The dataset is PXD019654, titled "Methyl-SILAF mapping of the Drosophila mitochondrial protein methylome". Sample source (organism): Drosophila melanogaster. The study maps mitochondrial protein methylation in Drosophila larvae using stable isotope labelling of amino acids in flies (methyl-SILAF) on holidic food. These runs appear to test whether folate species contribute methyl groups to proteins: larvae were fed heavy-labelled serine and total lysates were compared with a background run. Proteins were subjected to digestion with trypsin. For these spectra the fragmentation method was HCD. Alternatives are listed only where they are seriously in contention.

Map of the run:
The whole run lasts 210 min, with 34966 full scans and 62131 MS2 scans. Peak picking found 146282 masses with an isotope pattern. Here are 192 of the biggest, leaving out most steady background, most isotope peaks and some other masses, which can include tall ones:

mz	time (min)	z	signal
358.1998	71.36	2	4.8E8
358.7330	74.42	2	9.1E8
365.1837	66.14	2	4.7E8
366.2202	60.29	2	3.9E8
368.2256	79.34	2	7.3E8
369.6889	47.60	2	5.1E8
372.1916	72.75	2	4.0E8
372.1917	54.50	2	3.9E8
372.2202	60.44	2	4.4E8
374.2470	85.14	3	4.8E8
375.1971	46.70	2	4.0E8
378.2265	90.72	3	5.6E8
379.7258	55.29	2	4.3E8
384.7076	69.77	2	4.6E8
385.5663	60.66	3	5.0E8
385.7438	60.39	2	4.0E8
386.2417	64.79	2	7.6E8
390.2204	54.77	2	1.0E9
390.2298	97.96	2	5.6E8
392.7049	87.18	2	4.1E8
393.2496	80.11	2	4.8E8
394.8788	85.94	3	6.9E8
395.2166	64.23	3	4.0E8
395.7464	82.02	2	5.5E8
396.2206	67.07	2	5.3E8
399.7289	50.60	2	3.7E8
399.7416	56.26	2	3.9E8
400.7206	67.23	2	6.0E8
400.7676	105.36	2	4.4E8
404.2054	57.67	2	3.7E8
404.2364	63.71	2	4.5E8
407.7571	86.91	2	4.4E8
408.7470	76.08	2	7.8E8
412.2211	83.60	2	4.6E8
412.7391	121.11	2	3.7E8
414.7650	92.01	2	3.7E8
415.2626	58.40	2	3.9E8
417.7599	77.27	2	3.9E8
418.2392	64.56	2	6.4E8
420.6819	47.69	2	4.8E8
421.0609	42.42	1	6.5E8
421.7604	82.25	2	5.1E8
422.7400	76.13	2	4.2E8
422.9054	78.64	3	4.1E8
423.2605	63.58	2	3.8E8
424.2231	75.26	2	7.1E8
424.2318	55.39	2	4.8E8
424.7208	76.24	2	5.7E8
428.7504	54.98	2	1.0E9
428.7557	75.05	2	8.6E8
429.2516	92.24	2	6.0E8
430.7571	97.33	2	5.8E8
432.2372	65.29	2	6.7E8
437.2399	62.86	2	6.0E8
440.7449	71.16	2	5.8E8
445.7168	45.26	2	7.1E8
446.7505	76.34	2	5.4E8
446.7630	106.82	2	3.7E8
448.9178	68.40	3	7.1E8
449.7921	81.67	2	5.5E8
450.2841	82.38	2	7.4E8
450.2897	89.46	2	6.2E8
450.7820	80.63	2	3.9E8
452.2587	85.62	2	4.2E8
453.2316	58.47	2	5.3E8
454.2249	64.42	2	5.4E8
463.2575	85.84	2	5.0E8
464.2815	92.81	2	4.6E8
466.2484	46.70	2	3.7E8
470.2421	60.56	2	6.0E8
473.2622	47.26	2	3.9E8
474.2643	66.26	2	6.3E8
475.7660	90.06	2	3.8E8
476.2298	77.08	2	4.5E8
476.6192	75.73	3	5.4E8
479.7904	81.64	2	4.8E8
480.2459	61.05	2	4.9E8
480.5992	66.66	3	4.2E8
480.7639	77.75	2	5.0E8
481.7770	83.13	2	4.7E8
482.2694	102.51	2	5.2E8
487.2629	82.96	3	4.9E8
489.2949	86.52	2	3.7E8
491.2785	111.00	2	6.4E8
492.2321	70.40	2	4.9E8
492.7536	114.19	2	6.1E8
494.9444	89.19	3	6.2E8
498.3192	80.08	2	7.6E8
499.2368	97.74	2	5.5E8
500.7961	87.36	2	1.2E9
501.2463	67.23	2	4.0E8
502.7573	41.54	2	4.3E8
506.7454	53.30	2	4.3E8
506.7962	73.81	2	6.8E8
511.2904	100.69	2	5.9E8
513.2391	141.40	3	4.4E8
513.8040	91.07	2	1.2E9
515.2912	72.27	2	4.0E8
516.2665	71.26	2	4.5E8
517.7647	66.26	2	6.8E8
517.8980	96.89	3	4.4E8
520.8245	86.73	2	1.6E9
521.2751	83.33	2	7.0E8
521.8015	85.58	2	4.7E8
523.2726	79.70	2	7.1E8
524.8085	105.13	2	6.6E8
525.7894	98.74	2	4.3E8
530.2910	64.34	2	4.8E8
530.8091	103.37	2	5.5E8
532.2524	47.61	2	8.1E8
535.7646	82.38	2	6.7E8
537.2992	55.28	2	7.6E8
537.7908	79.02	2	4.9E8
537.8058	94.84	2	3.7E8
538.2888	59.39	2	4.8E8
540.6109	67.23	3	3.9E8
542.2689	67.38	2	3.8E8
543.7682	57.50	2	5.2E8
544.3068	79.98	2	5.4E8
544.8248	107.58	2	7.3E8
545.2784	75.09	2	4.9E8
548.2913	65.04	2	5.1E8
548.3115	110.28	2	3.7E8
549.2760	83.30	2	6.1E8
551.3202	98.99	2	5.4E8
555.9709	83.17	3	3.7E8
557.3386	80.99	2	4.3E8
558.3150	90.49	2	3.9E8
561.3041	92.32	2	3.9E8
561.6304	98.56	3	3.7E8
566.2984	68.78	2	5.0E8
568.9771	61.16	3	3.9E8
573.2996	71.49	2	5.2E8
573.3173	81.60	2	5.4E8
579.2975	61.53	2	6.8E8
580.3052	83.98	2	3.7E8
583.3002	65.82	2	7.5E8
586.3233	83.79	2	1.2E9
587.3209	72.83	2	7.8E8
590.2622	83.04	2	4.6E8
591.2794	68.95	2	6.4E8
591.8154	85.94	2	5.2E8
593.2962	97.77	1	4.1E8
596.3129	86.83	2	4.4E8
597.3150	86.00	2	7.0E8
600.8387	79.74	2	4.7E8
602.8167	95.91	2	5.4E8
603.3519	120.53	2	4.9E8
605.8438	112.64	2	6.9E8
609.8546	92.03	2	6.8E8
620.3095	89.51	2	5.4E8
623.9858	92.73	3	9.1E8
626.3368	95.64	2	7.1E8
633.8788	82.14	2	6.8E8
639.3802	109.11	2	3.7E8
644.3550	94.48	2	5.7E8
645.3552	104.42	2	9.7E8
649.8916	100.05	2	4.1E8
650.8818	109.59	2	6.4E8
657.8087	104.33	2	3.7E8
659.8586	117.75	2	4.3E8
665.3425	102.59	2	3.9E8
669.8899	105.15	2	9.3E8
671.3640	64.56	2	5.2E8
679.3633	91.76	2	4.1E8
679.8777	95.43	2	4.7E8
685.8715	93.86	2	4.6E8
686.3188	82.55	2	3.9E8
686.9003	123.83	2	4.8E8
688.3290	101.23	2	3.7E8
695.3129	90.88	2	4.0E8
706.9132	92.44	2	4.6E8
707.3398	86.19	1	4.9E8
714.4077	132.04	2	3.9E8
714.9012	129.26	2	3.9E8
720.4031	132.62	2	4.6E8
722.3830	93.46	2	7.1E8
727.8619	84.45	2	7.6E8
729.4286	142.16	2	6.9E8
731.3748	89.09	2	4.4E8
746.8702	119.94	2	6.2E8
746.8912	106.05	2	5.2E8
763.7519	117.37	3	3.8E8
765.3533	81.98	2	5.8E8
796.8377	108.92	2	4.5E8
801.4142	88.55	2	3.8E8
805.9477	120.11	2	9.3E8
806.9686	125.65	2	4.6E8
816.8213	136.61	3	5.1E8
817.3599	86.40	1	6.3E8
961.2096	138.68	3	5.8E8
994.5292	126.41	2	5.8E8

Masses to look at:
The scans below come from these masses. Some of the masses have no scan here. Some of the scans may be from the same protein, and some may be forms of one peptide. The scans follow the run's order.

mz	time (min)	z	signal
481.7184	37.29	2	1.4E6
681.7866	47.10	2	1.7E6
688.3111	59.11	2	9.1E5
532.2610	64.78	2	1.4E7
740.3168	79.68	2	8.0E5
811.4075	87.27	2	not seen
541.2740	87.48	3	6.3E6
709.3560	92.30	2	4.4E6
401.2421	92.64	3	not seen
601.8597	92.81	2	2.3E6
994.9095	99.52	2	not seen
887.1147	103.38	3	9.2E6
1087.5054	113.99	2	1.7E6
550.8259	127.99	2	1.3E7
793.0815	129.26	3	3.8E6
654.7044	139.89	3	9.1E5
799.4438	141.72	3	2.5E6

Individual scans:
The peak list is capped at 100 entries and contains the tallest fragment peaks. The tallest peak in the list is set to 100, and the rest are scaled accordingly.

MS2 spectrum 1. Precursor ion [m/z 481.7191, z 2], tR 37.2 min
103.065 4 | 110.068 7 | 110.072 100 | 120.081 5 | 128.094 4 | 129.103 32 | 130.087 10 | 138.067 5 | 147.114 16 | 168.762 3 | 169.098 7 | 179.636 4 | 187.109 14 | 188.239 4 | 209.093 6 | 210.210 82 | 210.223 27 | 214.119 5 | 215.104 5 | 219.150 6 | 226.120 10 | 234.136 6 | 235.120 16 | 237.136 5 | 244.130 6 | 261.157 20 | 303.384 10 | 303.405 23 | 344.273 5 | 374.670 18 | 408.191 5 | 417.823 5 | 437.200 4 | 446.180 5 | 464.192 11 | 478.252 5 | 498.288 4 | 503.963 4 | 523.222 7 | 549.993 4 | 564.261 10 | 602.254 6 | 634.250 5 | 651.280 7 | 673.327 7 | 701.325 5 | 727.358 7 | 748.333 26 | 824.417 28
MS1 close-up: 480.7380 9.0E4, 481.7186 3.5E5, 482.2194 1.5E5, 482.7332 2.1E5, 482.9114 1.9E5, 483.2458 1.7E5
Matched peaks: y1-H2O+ at 129.103, y1-NH3+ at 130.087, y1+ at 147.114, a2+ at 187.109, b2+ at 215.104, y6++ at 374.670, y3+ at 408.191, y4+ at 523.222, y5-NH3+ at 634.250, y5+ at 651.280, y6+ at 748.333
Suggested sequence: VDPQDC[+57.0215]TK (prob. 99%)

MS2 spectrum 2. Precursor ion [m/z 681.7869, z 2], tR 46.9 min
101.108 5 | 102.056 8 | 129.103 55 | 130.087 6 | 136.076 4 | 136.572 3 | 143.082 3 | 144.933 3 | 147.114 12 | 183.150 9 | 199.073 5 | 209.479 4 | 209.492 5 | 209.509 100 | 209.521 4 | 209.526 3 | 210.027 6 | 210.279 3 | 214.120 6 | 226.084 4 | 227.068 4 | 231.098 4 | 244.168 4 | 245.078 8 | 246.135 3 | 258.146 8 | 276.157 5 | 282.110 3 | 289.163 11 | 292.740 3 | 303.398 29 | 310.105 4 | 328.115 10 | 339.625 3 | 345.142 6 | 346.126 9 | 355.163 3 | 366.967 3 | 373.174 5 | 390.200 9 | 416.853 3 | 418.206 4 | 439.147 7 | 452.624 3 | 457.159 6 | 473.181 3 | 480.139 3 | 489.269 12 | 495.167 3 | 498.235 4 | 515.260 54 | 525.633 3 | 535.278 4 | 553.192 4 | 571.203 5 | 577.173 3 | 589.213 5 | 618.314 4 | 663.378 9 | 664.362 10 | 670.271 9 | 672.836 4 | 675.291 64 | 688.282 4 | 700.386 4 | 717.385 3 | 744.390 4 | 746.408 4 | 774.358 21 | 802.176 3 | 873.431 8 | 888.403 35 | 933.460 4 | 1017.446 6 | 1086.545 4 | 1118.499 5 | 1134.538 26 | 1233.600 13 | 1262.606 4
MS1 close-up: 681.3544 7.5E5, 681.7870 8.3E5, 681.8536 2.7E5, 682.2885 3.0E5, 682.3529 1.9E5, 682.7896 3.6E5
Matched peaks: a1+ at 102.056, b2-H2O+ at 227.068, b2+ at 245.078, y2+ at 289.163, b3-H2O+ at 328.115, internal TEN at 345.142, b3+ at 346.126, y3+ at 418.206, b4-H2O+ at 457.159, y4-NH3+ at 498.235, y4+ at 515.260, b5-H2O+ at 571.203, b5+ at 589.213, b6-H2O+ at 670.271, y5+ at 675.291, b6+ at 688.282, y6+ at 774.358, y7+ at 888.403, y8+ at 1017.446, y9+ at 1118.499
Suggested sequence: EDTENVC[+57.0215]PENR (prob. 99%)

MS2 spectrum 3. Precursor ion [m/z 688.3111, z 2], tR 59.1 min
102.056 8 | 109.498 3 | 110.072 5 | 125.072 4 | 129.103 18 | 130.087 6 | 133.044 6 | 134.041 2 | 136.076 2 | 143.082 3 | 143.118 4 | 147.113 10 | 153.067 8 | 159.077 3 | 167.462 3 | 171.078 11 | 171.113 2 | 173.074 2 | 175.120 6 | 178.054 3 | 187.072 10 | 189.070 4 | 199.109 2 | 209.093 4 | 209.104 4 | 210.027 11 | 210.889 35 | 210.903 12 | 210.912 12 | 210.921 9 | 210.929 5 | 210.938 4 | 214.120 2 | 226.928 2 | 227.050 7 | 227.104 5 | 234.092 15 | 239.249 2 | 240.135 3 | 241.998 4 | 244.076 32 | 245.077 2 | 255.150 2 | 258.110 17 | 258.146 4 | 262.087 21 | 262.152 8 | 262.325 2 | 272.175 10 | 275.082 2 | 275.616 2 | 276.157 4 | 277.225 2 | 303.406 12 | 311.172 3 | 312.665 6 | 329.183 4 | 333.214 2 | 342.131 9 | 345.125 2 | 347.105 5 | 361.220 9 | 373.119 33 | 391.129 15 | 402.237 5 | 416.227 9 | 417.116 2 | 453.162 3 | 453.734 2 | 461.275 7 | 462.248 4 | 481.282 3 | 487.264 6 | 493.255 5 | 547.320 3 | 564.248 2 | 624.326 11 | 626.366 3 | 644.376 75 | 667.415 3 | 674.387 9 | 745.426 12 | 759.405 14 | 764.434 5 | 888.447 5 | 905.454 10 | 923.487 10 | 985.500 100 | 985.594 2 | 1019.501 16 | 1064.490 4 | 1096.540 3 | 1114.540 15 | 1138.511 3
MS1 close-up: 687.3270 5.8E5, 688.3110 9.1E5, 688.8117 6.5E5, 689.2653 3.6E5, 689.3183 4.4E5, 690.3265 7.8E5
Matched peaks: immonium E at 102.056, a1+ at 133.044, y1+ at 175.120, internal EP-CO at 199.109, internal EP-H2O at 209.093, internal EP at 227.104, a2+ at 234.092, b2-H2O+ at 244.076, internal ED at 245.077, b2+ at 262.087, y2+ at 262.152, internal PED at 342.131, y3+ at 361.220, b3-H2O+ at 373.119, b3+ at 391.129, y9++ at 493.255, y5+ at 547.320, y6-H2O+ at 626.366, y6+ at 644.376, y7+ at 759.405, y8+ at 888.447, y9+ at 985.500, y10-H2O+ at 1096.540, y10+ at 1114.540
Suggested sequence: C[+57.0215]TEPEDPSVVSR (prob. 90%)

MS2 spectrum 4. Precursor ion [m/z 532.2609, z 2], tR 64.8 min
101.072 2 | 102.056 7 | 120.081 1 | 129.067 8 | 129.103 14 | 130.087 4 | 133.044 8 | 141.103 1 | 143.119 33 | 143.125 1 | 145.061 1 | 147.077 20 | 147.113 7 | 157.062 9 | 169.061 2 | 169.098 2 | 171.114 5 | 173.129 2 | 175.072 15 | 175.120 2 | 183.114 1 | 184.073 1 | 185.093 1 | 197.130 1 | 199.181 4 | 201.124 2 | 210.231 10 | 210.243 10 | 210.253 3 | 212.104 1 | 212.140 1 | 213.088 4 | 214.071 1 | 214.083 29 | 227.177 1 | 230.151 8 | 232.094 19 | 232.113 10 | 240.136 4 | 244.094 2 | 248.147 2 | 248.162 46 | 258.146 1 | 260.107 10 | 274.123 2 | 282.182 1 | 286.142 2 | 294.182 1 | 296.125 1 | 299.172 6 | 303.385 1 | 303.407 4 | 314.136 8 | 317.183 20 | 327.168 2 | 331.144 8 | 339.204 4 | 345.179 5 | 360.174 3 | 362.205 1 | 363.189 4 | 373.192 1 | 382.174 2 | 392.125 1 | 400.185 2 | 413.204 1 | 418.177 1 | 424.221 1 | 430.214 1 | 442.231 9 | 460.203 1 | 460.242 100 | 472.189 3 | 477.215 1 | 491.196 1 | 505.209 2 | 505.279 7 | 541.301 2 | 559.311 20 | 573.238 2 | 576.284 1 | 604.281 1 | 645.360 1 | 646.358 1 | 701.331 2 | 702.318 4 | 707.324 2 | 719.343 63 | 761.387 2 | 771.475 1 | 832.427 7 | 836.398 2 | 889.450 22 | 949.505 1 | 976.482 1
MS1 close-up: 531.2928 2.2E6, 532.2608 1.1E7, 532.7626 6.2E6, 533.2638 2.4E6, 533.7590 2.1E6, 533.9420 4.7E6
Matched peaks: y1-H2O+ at 129.103, y1-NH3+ at 130.087, immonium C(cam) at 133.044, internal GI-CO at 143.119, internal SG at 145.061, a2+ at 147.077, y1+ at 147.113, b2-H2O+ at 157.062, internal GI at 171.114, b2+ at 175.072, internal PD-CO at 185.093, internal VP at 197.130, internal PD at 213.088, b3-H2O+ at 214.083, y2-H2O+ at 230.151, b3+ at 232.094, internal C[+57.0215]V-CO at 232.113, internal SGI-H2O at 240.136, y2+ at 248.162, internal SGI at 258.146, internal C[+57.0215]V at 260.107, internal IC[+57.0215] at 274.123, internal PDT-H2O at 296.125, internal PDT at 314.136, a4+ at 317.183, b4-H2O+ at 327.168, internal GIC[+57.0215] at 331.144, b4+ at 345.179, y6++ at 360.174, y3+ at 363.189, internal IC[+57.0215]V at 373.192, internal VPDT at 413.204, internal SGIC[+57.0215] at 418.177, internal GIC[+57.0215]V at 430.214, y4-H2O+ at 442.231, y4+ at 460.242, internal C[+57.0215]VPD at 472.189, a5+ at 477.215, b5+ at 505.209, y5-H2O+ at 541.301, y5+ at 559.311, a6+ at 576.284, b6+ at 604.281, b7+ at 701.331, y6-NH3+ at 702.318, y6+ at 719.343, y7+ at 832.427, y8+ at 889.450, y9+ at 976.482
Suggested sequence: SSGIC[+57.0215]VPDTK (prob. 99%)

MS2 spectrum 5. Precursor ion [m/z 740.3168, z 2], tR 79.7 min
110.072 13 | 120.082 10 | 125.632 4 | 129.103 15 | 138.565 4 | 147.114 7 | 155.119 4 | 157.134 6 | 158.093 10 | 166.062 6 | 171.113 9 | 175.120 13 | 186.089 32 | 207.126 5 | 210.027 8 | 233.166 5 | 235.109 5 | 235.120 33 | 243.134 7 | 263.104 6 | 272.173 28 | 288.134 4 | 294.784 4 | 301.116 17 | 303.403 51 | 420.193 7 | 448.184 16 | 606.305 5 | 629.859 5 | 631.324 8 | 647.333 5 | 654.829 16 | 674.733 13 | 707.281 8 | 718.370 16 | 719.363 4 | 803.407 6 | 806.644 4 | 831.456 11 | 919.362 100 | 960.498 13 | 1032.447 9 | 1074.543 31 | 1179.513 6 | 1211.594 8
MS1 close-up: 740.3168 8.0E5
Matched peaks: immonium F at 120.082, a2+ at 158.093, y1+ at 175.120, b2+ at 186.089, b3+ at 301.116, a4+ at 420.193, b4+ at 448.184, y5+ at 707.281, y7+ at 919.362, y8+ at 1032.447, y9+ at 1179.513
Suggested sequence: NADFIPDEENC[+57.0215]R (prob. 99%)

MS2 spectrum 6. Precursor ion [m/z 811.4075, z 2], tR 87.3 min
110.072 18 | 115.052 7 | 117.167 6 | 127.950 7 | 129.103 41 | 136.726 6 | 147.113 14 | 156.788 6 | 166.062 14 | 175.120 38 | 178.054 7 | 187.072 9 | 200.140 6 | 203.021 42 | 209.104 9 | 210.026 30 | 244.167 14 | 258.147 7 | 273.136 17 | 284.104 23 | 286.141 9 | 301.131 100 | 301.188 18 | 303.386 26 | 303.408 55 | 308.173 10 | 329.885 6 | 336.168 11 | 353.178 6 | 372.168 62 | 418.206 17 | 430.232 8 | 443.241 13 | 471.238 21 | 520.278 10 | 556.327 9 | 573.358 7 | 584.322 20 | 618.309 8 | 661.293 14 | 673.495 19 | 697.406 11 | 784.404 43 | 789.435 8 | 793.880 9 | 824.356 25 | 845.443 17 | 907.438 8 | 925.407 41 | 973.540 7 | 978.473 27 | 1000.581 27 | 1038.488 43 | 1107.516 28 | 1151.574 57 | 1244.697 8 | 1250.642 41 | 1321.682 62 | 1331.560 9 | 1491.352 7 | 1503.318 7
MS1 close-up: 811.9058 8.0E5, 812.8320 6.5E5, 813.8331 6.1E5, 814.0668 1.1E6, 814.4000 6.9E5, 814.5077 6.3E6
Matched peaks: immonium H at 110.072, y1+ at 175.120, internal AD at 187.072, internal HA at 209.104, a2+ at 273.136, b2+ at 301.131, internal HAV at 308.173, b3+ at 372.168, y3+ at 418.206, a4+ at 443.241, b4+ at 471.238, a5+ at 556.327, b5+ at 584.322, y6+ at 661.293, b6+ at 697.406, y7+ at 824.356, y8+ at 925.407, y9+ at 1038.488, y10+ at 1151.574, y11+ at 1250.642, y12+ at 1321.682
Suggested sequence: YHAVLLTYGADQDR (prob. 99%)

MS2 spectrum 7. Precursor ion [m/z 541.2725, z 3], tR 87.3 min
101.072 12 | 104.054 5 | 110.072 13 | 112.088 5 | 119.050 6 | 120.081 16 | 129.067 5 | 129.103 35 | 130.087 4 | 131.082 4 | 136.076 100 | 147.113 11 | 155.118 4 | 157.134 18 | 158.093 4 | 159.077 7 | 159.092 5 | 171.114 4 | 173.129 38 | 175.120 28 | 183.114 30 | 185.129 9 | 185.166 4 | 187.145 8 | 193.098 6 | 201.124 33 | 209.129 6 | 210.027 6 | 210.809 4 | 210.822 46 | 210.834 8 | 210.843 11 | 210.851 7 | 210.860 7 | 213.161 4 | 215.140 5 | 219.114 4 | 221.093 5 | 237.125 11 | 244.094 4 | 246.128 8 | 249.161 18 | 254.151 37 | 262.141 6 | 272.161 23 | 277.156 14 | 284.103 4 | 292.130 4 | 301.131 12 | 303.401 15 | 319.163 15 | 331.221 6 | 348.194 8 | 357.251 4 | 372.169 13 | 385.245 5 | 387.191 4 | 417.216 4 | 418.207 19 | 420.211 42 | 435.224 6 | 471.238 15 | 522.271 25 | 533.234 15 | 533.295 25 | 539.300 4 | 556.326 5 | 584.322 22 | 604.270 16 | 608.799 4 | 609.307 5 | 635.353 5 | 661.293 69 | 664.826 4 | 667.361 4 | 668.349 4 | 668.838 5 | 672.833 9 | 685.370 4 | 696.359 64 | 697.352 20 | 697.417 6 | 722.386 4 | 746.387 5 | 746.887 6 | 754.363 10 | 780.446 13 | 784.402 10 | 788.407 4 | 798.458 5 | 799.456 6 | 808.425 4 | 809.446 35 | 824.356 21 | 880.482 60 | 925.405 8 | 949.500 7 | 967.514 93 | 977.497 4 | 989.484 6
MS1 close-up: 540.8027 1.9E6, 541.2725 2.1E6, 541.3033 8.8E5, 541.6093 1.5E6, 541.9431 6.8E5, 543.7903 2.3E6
Same neutral mass as scan 6, at another charge and at about the same time. The peaks in common include that scan's b3+, b4+, b5+, y1+, y3+, y6+, y7+ and y8+.
Matched peaks: immonium Q at 101.072, immonium H at 110.072, immonium R-NH3 at 112.088, immonium Y at 136.076, y1-NH3+ at 158.093, y1+ at 175.120, internal GAD at 244.094, internal YGA at 292.130, b2+ at 301.131, b3+ at 372.169, y3+ at 418.207, internal LTYG at 435.224, b4+ at 471.238, y4+ at 533.234, a5+ at 556.326, b5+ at 584.322, y5+ at 604.270, y6+ at 661.293, b7-H2O+ at 780.446, b7+ at 798.458, y7+ at 824.356, y8+ at 925.405
Suggested sequence: YHAVLLTYGADQDR (prob. 99%)

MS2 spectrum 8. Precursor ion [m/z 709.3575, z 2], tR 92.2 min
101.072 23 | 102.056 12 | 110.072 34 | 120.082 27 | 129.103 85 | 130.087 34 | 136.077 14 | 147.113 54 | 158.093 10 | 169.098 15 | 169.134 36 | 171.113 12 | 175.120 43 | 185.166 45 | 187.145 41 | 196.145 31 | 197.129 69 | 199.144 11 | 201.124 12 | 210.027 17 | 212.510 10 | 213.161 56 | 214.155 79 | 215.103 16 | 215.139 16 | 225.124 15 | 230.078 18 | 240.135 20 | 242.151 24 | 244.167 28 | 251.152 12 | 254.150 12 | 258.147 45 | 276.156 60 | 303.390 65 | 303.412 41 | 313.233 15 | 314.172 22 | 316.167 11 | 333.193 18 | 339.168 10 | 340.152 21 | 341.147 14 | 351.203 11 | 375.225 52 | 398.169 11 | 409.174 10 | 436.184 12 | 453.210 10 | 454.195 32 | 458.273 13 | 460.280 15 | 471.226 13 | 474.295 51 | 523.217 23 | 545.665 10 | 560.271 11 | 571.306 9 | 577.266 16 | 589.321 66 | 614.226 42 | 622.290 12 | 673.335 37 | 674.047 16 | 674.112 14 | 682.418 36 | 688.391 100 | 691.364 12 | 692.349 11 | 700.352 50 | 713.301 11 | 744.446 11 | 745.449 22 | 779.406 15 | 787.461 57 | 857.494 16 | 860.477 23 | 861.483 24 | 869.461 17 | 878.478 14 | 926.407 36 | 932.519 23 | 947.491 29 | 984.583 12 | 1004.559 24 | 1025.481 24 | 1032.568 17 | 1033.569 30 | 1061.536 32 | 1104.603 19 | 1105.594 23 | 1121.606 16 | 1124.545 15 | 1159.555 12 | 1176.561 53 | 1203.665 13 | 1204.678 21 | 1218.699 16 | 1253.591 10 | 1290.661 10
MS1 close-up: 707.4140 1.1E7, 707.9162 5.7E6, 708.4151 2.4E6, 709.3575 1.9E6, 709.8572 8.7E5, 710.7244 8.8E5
Matched peaks: a1+ at 101.072, immonium E at 102.056, y1-H2O+ at 129.103, y1-NH3+ at 130.087, y1+ at 147.113, internal VV at 199.144, a2+ at 214.155, internal VD at 215.103, b2-NH3+ at 225.124, internal DN at 230.078, b2+ at 242.151, y2-H2O+ at 258.147, y2+ at 276.156, internal VVD at 314.172, b3-H2O+ at 339.168, b3-NH3+ at 340.152, y3+ at 375.225, b4-H2O+ at 453.210, b4-NH3+ at 454.195, b4+ at 471.226, y4+ at 474.295, y5-H2O+ at 571.306, y5+ at 589.321, b5-NH3+ at 614.226, y6+ at 688.391, precursor-H2O++ at 700.352, b6-NH3+ at 713.301, y7+ at 787.461, b8-H2O+ at 926.407, y8+ at 947.491, b9-H2O+ at 1025.481, y9+ at 1061.536, b10-H2O+ at 1124.545, y10+ at 1176.561, b11-H2O+ at 1253.591
Suggested sequence: QLDNC[+57.0215]VVDVVEK (prob. 99%)

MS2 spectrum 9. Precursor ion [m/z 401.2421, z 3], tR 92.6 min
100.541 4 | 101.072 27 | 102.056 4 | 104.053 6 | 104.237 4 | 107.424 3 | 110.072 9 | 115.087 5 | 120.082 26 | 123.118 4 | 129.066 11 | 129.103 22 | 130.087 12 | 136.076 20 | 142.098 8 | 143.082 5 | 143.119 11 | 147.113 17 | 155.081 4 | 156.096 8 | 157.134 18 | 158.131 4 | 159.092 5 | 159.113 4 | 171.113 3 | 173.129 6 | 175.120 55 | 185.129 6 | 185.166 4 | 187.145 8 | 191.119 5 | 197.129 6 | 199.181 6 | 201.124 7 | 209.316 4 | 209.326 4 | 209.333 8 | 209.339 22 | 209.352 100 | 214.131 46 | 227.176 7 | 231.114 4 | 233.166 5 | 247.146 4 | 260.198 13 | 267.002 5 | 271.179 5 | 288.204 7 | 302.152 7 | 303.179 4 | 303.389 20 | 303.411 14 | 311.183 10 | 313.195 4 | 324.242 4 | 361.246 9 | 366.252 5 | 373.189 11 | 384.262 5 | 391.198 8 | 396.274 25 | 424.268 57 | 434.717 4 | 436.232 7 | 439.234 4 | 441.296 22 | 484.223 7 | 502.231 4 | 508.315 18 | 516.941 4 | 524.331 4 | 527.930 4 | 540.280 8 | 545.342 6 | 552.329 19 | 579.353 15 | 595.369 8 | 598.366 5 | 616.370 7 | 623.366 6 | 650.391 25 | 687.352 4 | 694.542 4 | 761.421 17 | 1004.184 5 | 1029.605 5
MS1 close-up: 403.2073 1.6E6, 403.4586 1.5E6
Matched peaks: immonium Q at 101.072, immonium F at 120.082, y1-H2O+ at 129.103, y1-NH3+ at 130.087, y1+ at 147.113, b3++ at 156.096, b2+ at 214.131, y2+ at 260.198, b6-H2O++ at 303.179, b3+ at 311.183, y3+ at 361.246, internal AAFT at 391.198, a4+ at 396.274, b4+ at 424.268, y4+ at 508.315, a5+ at 524.331, b5+ at 552.329, y5+ at 579.353, a6+ at 595.369, b6+ at 623.366, y6+ at 650.391, y7-NH3+ at 761.421
Suggested sequence: RGPLQAAFTIK (prob. 99%)

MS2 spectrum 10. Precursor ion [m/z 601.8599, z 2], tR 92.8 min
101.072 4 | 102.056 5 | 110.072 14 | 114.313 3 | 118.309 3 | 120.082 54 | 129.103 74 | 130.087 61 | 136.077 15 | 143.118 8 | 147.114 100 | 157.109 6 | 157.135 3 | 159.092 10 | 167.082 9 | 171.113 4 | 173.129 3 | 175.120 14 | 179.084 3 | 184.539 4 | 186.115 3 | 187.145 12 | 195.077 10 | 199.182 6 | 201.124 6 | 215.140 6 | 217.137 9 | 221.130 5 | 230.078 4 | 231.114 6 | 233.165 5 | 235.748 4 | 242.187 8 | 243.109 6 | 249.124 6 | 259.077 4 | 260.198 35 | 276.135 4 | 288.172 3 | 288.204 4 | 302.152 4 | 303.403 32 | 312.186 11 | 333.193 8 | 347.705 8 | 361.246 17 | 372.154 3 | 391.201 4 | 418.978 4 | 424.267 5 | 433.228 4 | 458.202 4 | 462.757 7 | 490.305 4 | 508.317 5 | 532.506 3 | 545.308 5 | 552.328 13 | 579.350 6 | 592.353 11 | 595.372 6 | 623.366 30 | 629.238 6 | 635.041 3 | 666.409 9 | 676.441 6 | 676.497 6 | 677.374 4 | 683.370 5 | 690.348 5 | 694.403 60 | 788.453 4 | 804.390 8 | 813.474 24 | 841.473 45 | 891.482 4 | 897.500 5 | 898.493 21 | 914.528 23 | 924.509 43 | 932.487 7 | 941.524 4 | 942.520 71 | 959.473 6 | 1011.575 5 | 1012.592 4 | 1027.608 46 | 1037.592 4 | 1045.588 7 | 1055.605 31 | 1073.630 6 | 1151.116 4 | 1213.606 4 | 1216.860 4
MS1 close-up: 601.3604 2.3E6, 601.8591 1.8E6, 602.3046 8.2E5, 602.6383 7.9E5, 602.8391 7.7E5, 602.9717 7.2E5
Matched peaks: immonium Q at 101.072, immonium F at 120.082, y1-H2O+ at 129.103, y1-NH3+ at 130.087, y1+ at 147.114, internal TI-CO at 187.145, internal TI at 215.140, internal FT-CO at 221.130, internal FT-H2O at 231.114, y2-H2O+ at 242.187, internal FT at 249.124, y2+ at 260.198, b6++ at 312.186, b7++ at 347.705, y3+ at 361.246, internal AAFT at 391.201, b4+ at 424.267, b9-H2O++ at 462.757, y4-H2O+ at 490.305, y4+ at 508.317, b5+ at 552.328, y5+ at 579.350, precursor-H2O++ at 592.353, a6+ at 595.372, b6+ at 623.366, a7+ at 666.409, b7-NH3+ at 677.374, b7+ at 694.403, a8+ at 813.474, b8+ at 841.473, a9+ at 914.528, b9-H2O+ at 924.509, b9+ at 942.520, y10-H2O+ at 1027.608, b10-H2O+ at 1037.592, b10+ at 1055.605
Suggested sequence: RGPLQAAFTIK isolated at M+1 (prob. 99%)

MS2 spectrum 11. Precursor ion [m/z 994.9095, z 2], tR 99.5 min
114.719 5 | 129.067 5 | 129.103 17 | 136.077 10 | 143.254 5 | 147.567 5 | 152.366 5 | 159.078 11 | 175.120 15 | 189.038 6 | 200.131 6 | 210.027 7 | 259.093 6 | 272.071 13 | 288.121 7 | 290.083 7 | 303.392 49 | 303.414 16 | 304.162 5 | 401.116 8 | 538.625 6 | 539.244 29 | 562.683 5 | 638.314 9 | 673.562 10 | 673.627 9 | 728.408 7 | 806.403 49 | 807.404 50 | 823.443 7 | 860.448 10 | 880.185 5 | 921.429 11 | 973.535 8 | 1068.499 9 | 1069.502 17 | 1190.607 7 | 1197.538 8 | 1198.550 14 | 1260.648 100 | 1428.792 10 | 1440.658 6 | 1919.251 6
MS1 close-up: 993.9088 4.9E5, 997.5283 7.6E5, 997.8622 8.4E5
Matched peaks: y1+ at 175.120, b2-H2O+ at 272.071, b2+ at 290.083, b3-H2O+ at 401.116, y4+ at 539.244, y5+ at 638.314, y7+ at 806.403, y7+ M+1 at 807.404, y8+ at 921.429, y9+ at 1068.499, y9+ M+1 at 1069.502, y10+ at 1197.538, y10+ M+1 at 1198.550
Suggested sequence: EC[+57.0215]EENQEFDPAVGFC[+57.0215]R isolated at M+2 (prob. 98%)

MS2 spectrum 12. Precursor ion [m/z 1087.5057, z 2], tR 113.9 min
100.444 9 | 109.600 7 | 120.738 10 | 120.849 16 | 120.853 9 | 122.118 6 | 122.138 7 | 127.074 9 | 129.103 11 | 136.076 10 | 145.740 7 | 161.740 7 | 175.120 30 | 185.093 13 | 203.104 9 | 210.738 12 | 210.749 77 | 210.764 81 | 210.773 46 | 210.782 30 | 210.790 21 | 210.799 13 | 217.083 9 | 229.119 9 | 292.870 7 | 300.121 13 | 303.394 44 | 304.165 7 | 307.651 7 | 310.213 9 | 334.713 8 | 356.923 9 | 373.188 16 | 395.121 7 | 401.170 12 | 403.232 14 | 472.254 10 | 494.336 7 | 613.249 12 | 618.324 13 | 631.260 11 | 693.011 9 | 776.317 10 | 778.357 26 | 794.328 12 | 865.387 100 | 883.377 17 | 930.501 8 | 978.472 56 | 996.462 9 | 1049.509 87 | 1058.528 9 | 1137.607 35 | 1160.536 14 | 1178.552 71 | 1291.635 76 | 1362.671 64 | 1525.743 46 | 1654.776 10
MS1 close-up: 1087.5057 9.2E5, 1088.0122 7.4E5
Matched peaks: immonium Y at 136.076, y1+ at 175.120, b2-H2O+ at 185.093, b2+ at 203.104, internal TD at 217.083, internal VE at 229.119, b3-H2O+ at 300.121, y2+ at 304.165, b4-H2O+ at 401.170, y3+ at 403.232, y5+ at 618.324, b6-H2O+ at 631.260, y6+ at 778.357, b7-H2O+ at 794.328, y7+ at 865.387, b8+ at 883.377, y8+ at 978.472, b9+ at 996.462, y9+ at 1049.509, y10-H2O+ at 1160.536, y10+ at 1178.552, y11+ at 1291.635, y12+ at 1362.671, y13+ at 1525.743, y14+ at 1654.776
Suggested sequence: TTDTTEYALEALSC[+57.0215]SQVER (prob. 99%)

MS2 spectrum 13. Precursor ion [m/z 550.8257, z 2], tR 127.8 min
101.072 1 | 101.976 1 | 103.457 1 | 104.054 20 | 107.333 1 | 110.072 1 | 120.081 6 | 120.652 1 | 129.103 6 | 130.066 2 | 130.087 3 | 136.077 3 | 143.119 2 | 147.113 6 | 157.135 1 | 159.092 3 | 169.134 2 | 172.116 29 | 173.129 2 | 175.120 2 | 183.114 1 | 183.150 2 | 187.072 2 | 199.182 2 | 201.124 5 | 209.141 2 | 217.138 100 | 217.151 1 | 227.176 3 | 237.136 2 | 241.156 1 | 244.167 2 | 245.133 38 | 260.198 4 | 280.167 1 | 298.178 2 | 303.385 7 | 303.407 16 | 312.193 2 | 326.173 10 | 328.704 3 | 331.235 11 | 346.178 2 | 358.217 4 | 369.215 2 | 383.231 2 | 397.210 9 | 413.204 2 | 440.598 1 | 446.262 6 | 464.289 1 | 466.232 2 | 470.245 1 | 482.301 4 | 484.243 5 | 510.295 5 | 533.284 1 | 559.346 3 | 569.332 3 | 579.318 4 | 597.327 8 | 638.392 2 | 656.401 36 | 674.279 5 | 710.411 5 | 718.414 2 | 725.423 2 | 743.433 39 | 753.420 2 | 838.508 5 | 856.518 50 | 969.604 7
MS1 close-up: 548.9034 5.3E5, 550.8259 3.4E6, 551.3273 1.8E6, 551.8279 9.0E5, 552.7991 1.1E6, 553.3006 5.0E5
Matched peaks: immonium M at 104.054, y1-H2O+ at 129.103, y1-NH3+ at 130.087, y1+ at 147.113, internal LS-CO at 173.129, internal LS-H2O at 183.114, internal DA at 187.072, internal LL-CO at 199.182, internal LS at 201.124, a2+ at 217.138, internal LL at 227.176, b2+ at 245.133, y2+ at 260.198, internal LSP-H2O at 280.167, internal LSP at 298.178, internal PLD at 326.173, y6++ at 328.704, y3+ at 331.235, b3+ at 358.217, internal PLDA at 397.210, internal SPLD at 413.204, y4+ at 446.262, internal PLDAL at 510.295, y5+ at 559.346, y6-H2O+ at 638.392, y6+ at 656.401, y7-H2O+ at 725.423, y7+ at 743.433, y8-H2O+ at 838.508, y8+ at 856.518, y9+ at 969.604
Suggested sequence: MLLSPLDALK (prob. 99%)

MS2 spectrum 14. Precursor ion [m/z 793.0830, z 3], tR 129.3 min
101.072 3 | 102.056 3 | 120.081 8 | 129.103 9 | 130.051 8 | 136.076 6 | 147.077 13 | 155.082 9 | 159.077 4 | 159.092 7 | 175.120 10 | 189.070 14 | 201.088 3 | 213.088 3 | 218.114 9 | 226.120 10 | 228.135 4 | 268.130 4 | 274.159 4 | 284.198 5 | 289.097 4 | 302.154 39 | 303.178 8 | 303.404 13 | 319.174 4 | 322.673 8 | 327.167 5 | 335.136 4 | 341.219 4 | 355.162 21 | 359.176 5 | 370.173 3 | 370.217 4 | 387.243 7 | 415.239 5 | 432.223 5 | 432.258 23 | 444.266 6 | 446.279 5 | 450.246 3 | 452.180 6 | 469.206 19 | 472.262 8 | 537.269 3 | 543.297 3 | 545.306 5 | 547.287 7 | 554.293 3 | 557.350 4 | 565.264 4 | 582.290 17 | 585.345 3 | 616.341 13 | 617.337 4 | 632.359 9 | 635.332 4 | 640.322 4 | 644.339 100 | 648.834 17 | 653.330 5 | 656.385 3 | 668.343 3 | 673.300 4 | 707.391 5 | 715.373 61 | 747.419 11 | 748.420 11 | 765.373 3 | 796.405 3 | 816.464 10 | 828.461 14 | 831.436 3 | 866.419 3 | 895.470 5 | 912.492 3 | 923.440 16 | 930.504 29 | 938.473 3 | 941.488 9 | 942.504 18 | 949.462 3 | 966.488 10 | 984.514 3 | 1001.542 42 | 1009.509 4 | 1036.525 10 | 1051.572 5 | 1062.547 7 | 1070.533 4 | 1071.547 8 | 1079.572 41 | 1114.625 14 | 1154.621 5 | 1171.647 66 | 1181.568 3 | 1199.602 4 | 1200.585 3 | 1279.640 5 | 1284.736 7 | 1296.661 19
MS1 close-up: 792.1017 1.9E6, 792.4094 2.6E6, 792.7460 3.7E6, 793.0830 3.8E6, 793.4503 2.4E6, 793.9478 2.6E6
Matched peaks: immonium E at 102.056, immonium F at 120.081, immonium Y at 136.076, immonium W at 159.092, y1+ at 175.120, internal PGA at 226.120, y3+ at 319.174, y6++ at 322.673, internal YNG at 335.136, internal PGAE at 355.162, y4+ at 432.258, b4+ at 446.279, internal PGAEN at 469.206, y5+ at 547.287, internal PGAENL at 582.290, b5+ at 632.359, y13-NH3++ at 640.322, y6+ at 644.339, y13++ at 648.834, y7+ at 715.373, y8+ at 828.461, y9+ at 942.504, b8-NH3+ at 949.462, b8+ at 966.488, a9+ at 1051.572, b9-NH3+ at 1062.547, y10+ at 1071.547, b9+ at 1079.572, y12+ at 1199.602, y13-NH3+ at 1279.640, y13+ at 1296.661
Suggested sequence: KFVAWYNGLPGAENLAPDLSGR isolated at M+2 (prob. 99%)

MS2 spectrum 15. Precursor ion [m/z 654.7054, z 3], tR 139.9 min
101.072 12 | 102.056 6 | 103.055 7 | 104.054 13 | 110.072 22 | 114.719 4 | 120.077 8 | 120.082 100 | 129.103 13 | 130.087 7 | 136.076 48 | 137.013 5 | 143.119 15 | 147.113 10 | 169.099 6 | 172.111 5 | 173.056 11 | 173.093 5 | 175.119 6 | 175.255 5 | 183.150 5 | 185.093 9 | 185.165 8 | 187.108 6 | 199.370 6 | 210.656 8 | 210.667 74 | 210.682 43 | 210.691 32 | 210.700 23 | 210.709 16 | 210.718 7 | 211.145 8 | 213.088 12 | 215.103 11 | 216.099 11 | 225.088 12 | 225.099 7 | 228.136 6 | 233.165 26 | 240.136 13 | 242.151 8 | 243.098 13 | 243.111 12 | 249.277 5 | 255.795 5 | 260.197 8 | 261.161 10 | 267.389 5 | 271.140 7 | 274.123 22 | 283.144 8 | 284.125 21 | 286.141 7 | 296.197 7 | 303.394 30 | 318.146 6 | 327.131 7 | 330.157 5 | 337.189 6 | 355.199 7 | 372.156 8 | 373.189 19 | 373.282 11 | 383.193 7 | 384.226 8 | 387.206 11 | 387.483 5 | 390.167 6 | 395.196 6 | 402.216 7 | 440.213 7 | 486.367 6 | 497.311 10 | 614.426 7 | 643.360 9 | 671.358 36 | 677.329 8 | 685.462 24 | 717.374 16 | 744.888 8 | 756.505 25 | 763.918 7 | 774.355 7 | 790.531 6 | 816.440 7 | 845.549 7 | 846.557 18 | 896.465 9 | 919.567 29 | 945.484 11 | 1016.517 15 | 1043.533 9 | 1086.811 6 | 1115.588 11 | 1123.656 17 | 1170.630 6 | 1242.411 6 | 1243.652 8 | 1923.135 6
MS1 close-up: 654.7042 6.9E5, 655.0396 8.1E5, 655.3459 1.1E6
Matched peaks: immonium Q at 101.072, immonium F at 120.082, y1-H2O+ at 129.103, y1-NH3+ at 130.087, immonium Y at 136.076, y1+ at 147.113, internal VGA at 228.136, y2+ at 260.197, internal AAQ at 271.140, b2+ at 274.123, internal C[+57.0215]IV at 373.189, y3+ at 373.282, internal AAQL at 384.226, b3+ at 387.206, y4+ at 486.367, y5+ at 614.426, a7+ at 643.360, b7+ at 671.358, y6+ at 685.462, y7+ at 756.505, b10+ at 896.465, y8+ at 919.567, b11+ at 1043.533, y10+ at 1123.656
Suggested sequence: IC[+57.0215]IVGAGPAGFYAAQLILK (prob. 99%)

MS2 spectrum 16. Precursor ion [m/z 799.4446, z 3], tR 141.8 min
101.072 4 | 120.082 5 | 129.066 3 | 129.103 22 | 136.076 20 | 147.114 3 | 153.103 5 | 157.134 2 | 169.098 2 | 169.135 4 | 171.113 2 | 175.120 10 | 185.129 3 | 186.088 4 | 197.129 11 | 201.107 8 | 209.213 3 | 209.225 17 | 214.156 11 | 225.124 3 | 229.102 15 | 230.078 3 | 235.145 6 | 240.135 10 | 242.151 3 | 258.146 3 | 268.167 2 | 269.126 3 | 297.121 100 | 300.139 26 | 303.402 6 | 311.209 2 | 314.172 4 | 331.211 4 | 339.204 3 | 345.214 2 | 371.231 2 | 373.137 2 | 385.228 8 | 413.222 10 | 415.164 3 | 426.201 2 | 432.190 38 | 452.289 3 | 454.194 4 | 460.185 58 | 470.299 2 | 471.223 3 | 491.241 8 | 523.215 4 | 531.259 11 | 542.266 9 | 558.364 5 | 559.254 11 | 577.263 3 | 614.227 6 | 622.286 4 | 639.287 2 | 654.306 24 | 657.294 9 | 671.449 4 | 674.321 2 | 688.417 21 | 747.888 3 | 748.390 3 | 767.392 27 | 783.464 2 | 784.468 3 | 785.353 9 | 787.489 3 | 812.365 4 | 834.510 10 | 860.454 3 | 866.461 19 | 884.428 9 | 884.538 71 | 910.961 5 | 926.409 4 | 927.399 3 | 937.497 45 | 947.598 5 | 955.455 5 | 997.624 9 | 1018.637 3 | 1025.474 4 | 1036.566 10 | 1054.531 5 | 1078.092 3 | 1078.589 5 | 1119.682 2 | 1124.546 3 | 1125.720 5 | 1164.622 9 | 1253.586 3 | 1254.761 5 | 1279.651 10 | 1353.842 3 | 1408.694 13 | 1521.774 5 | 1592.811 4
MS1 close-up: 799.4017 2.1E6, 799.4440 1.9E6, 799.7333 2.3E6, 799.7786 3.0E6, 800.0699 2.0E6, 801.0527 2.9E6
Against scan 8, the neutral mass is about 978.61 Da heavier. Recurring here: scan 8's b2+ and b4+. Shifted by that mass: that scan's y1+ to 1125.720 (y10+ here), y2+ to 1254.761 (y11+ here), y3+ to 1353.842 (y12+ here).
Matched peaks: a1+ at 101.072, immonium F at 120.082, y1+ at 175.120, a2+ at 214.156, b2-NH3+ at 225.124, b2+ at 242.151, internal VVD at 314.172, internal EKL at 371.231, b4-NH3+ at 454.194, internal VEKL at 470.299, b4+ at 471.223, b5-NH3+ at 614.227, y6+ at 688.417, b13-H2O++ at 747.888, b13-H2O++ M+1 at 748.390, y14++ at 784.468, y7+ at 787.489, b7-NH3+ at 812.365, y8+ at 884.538, b8-H2O+ at 926.409, b8-NH3+ at 927.399, y9+ at 997.624, b9-H2O+ at 1025.474, y19++ at 1078.092, y19++ M+1 at 1078.589, b10-H2O+ at 1124.546, y10+ at 1125.720, b11-H2O+ at 1253.586, y11+ at 1254.761, y12+ at 1353.842, b14-NH3+ at 1592.811
Suggested sequence: QLDNC[+57.0215]VVDVVEKLPVPFGLVR (prob. 99%)

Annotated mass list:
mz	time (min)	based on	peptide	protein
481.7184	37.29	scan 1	VDPQDC[+57.0215]TK	Uncharacterized protein, isoform C (M9PF73)
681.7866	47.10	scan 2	EDTENVC[+57.0215]PENR	Uncharacterized protein, isoform C (M9PF73)
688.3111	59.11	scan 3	C[+57.0215]TEPEDPSVVSR	Uncharacterized protein, isoform C (M9PF73)
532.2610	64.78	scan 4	SSGIC[+57.0215]VPDTK	Uncharacterized protein, isoform C (M9PF73)
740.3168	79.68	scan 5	NADFIPDEENC[+57.0215]R	Uncharacterized protein, isoform C (M9PF73)
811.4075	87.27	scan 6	YHAVLLTYGADQDR	dare
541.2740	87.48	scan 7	YHAVLLTYGADQDR	dare
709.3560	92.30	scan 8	QLDNC[+57.0215]VVDVVEK	dare
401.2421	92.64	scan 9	RGPLQAAFTIK	dare
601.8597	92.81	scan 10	RGPLQAAFTIK isolated at M+1	dare
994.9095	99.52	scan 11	EC[+57.0215]EENQEFDPAVGFC[+57.0215]R isolated at M+2	Uncharacterized protein, isoform C (M9PF73)
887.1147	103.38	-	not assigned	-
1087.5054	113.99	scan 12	TTDTTEYALEALSC[+57.0215]SQVER	dare
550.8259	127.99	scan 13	MLLSPLDALK	dare
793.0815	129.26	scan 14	KFVAWYNGLPGAENLAPDLSGR isolated at M+2	dare
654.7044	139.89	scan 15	IC[+57.0215]IVGAGPAGFYAAQLILK	dare
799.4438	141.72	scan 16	QLDNC[+57.0215]VVDVVEKLPVPFGLVR	dare

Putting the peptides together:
- Scans 1, 2, 3, 4, 5 and 11: 6 peptides of Uncharacterized protein, isoform C (CG6947, M9PF73). These scans cover residues 295-306, 354-361, 463-473, 529-538, 930-941 and 977-992 of its 2113 residues.
- Scans 6, 7, 8, 9, 10, 12, 13, 14, 15 and 16: 8 peptides of NADPH:adrenodoxin oxidoreductase, mitochondrial (dare, Q9V3T9). These scans cover residues 32-71, 118-131, 148-169, 186-214 and 221-231 of its 466 residues.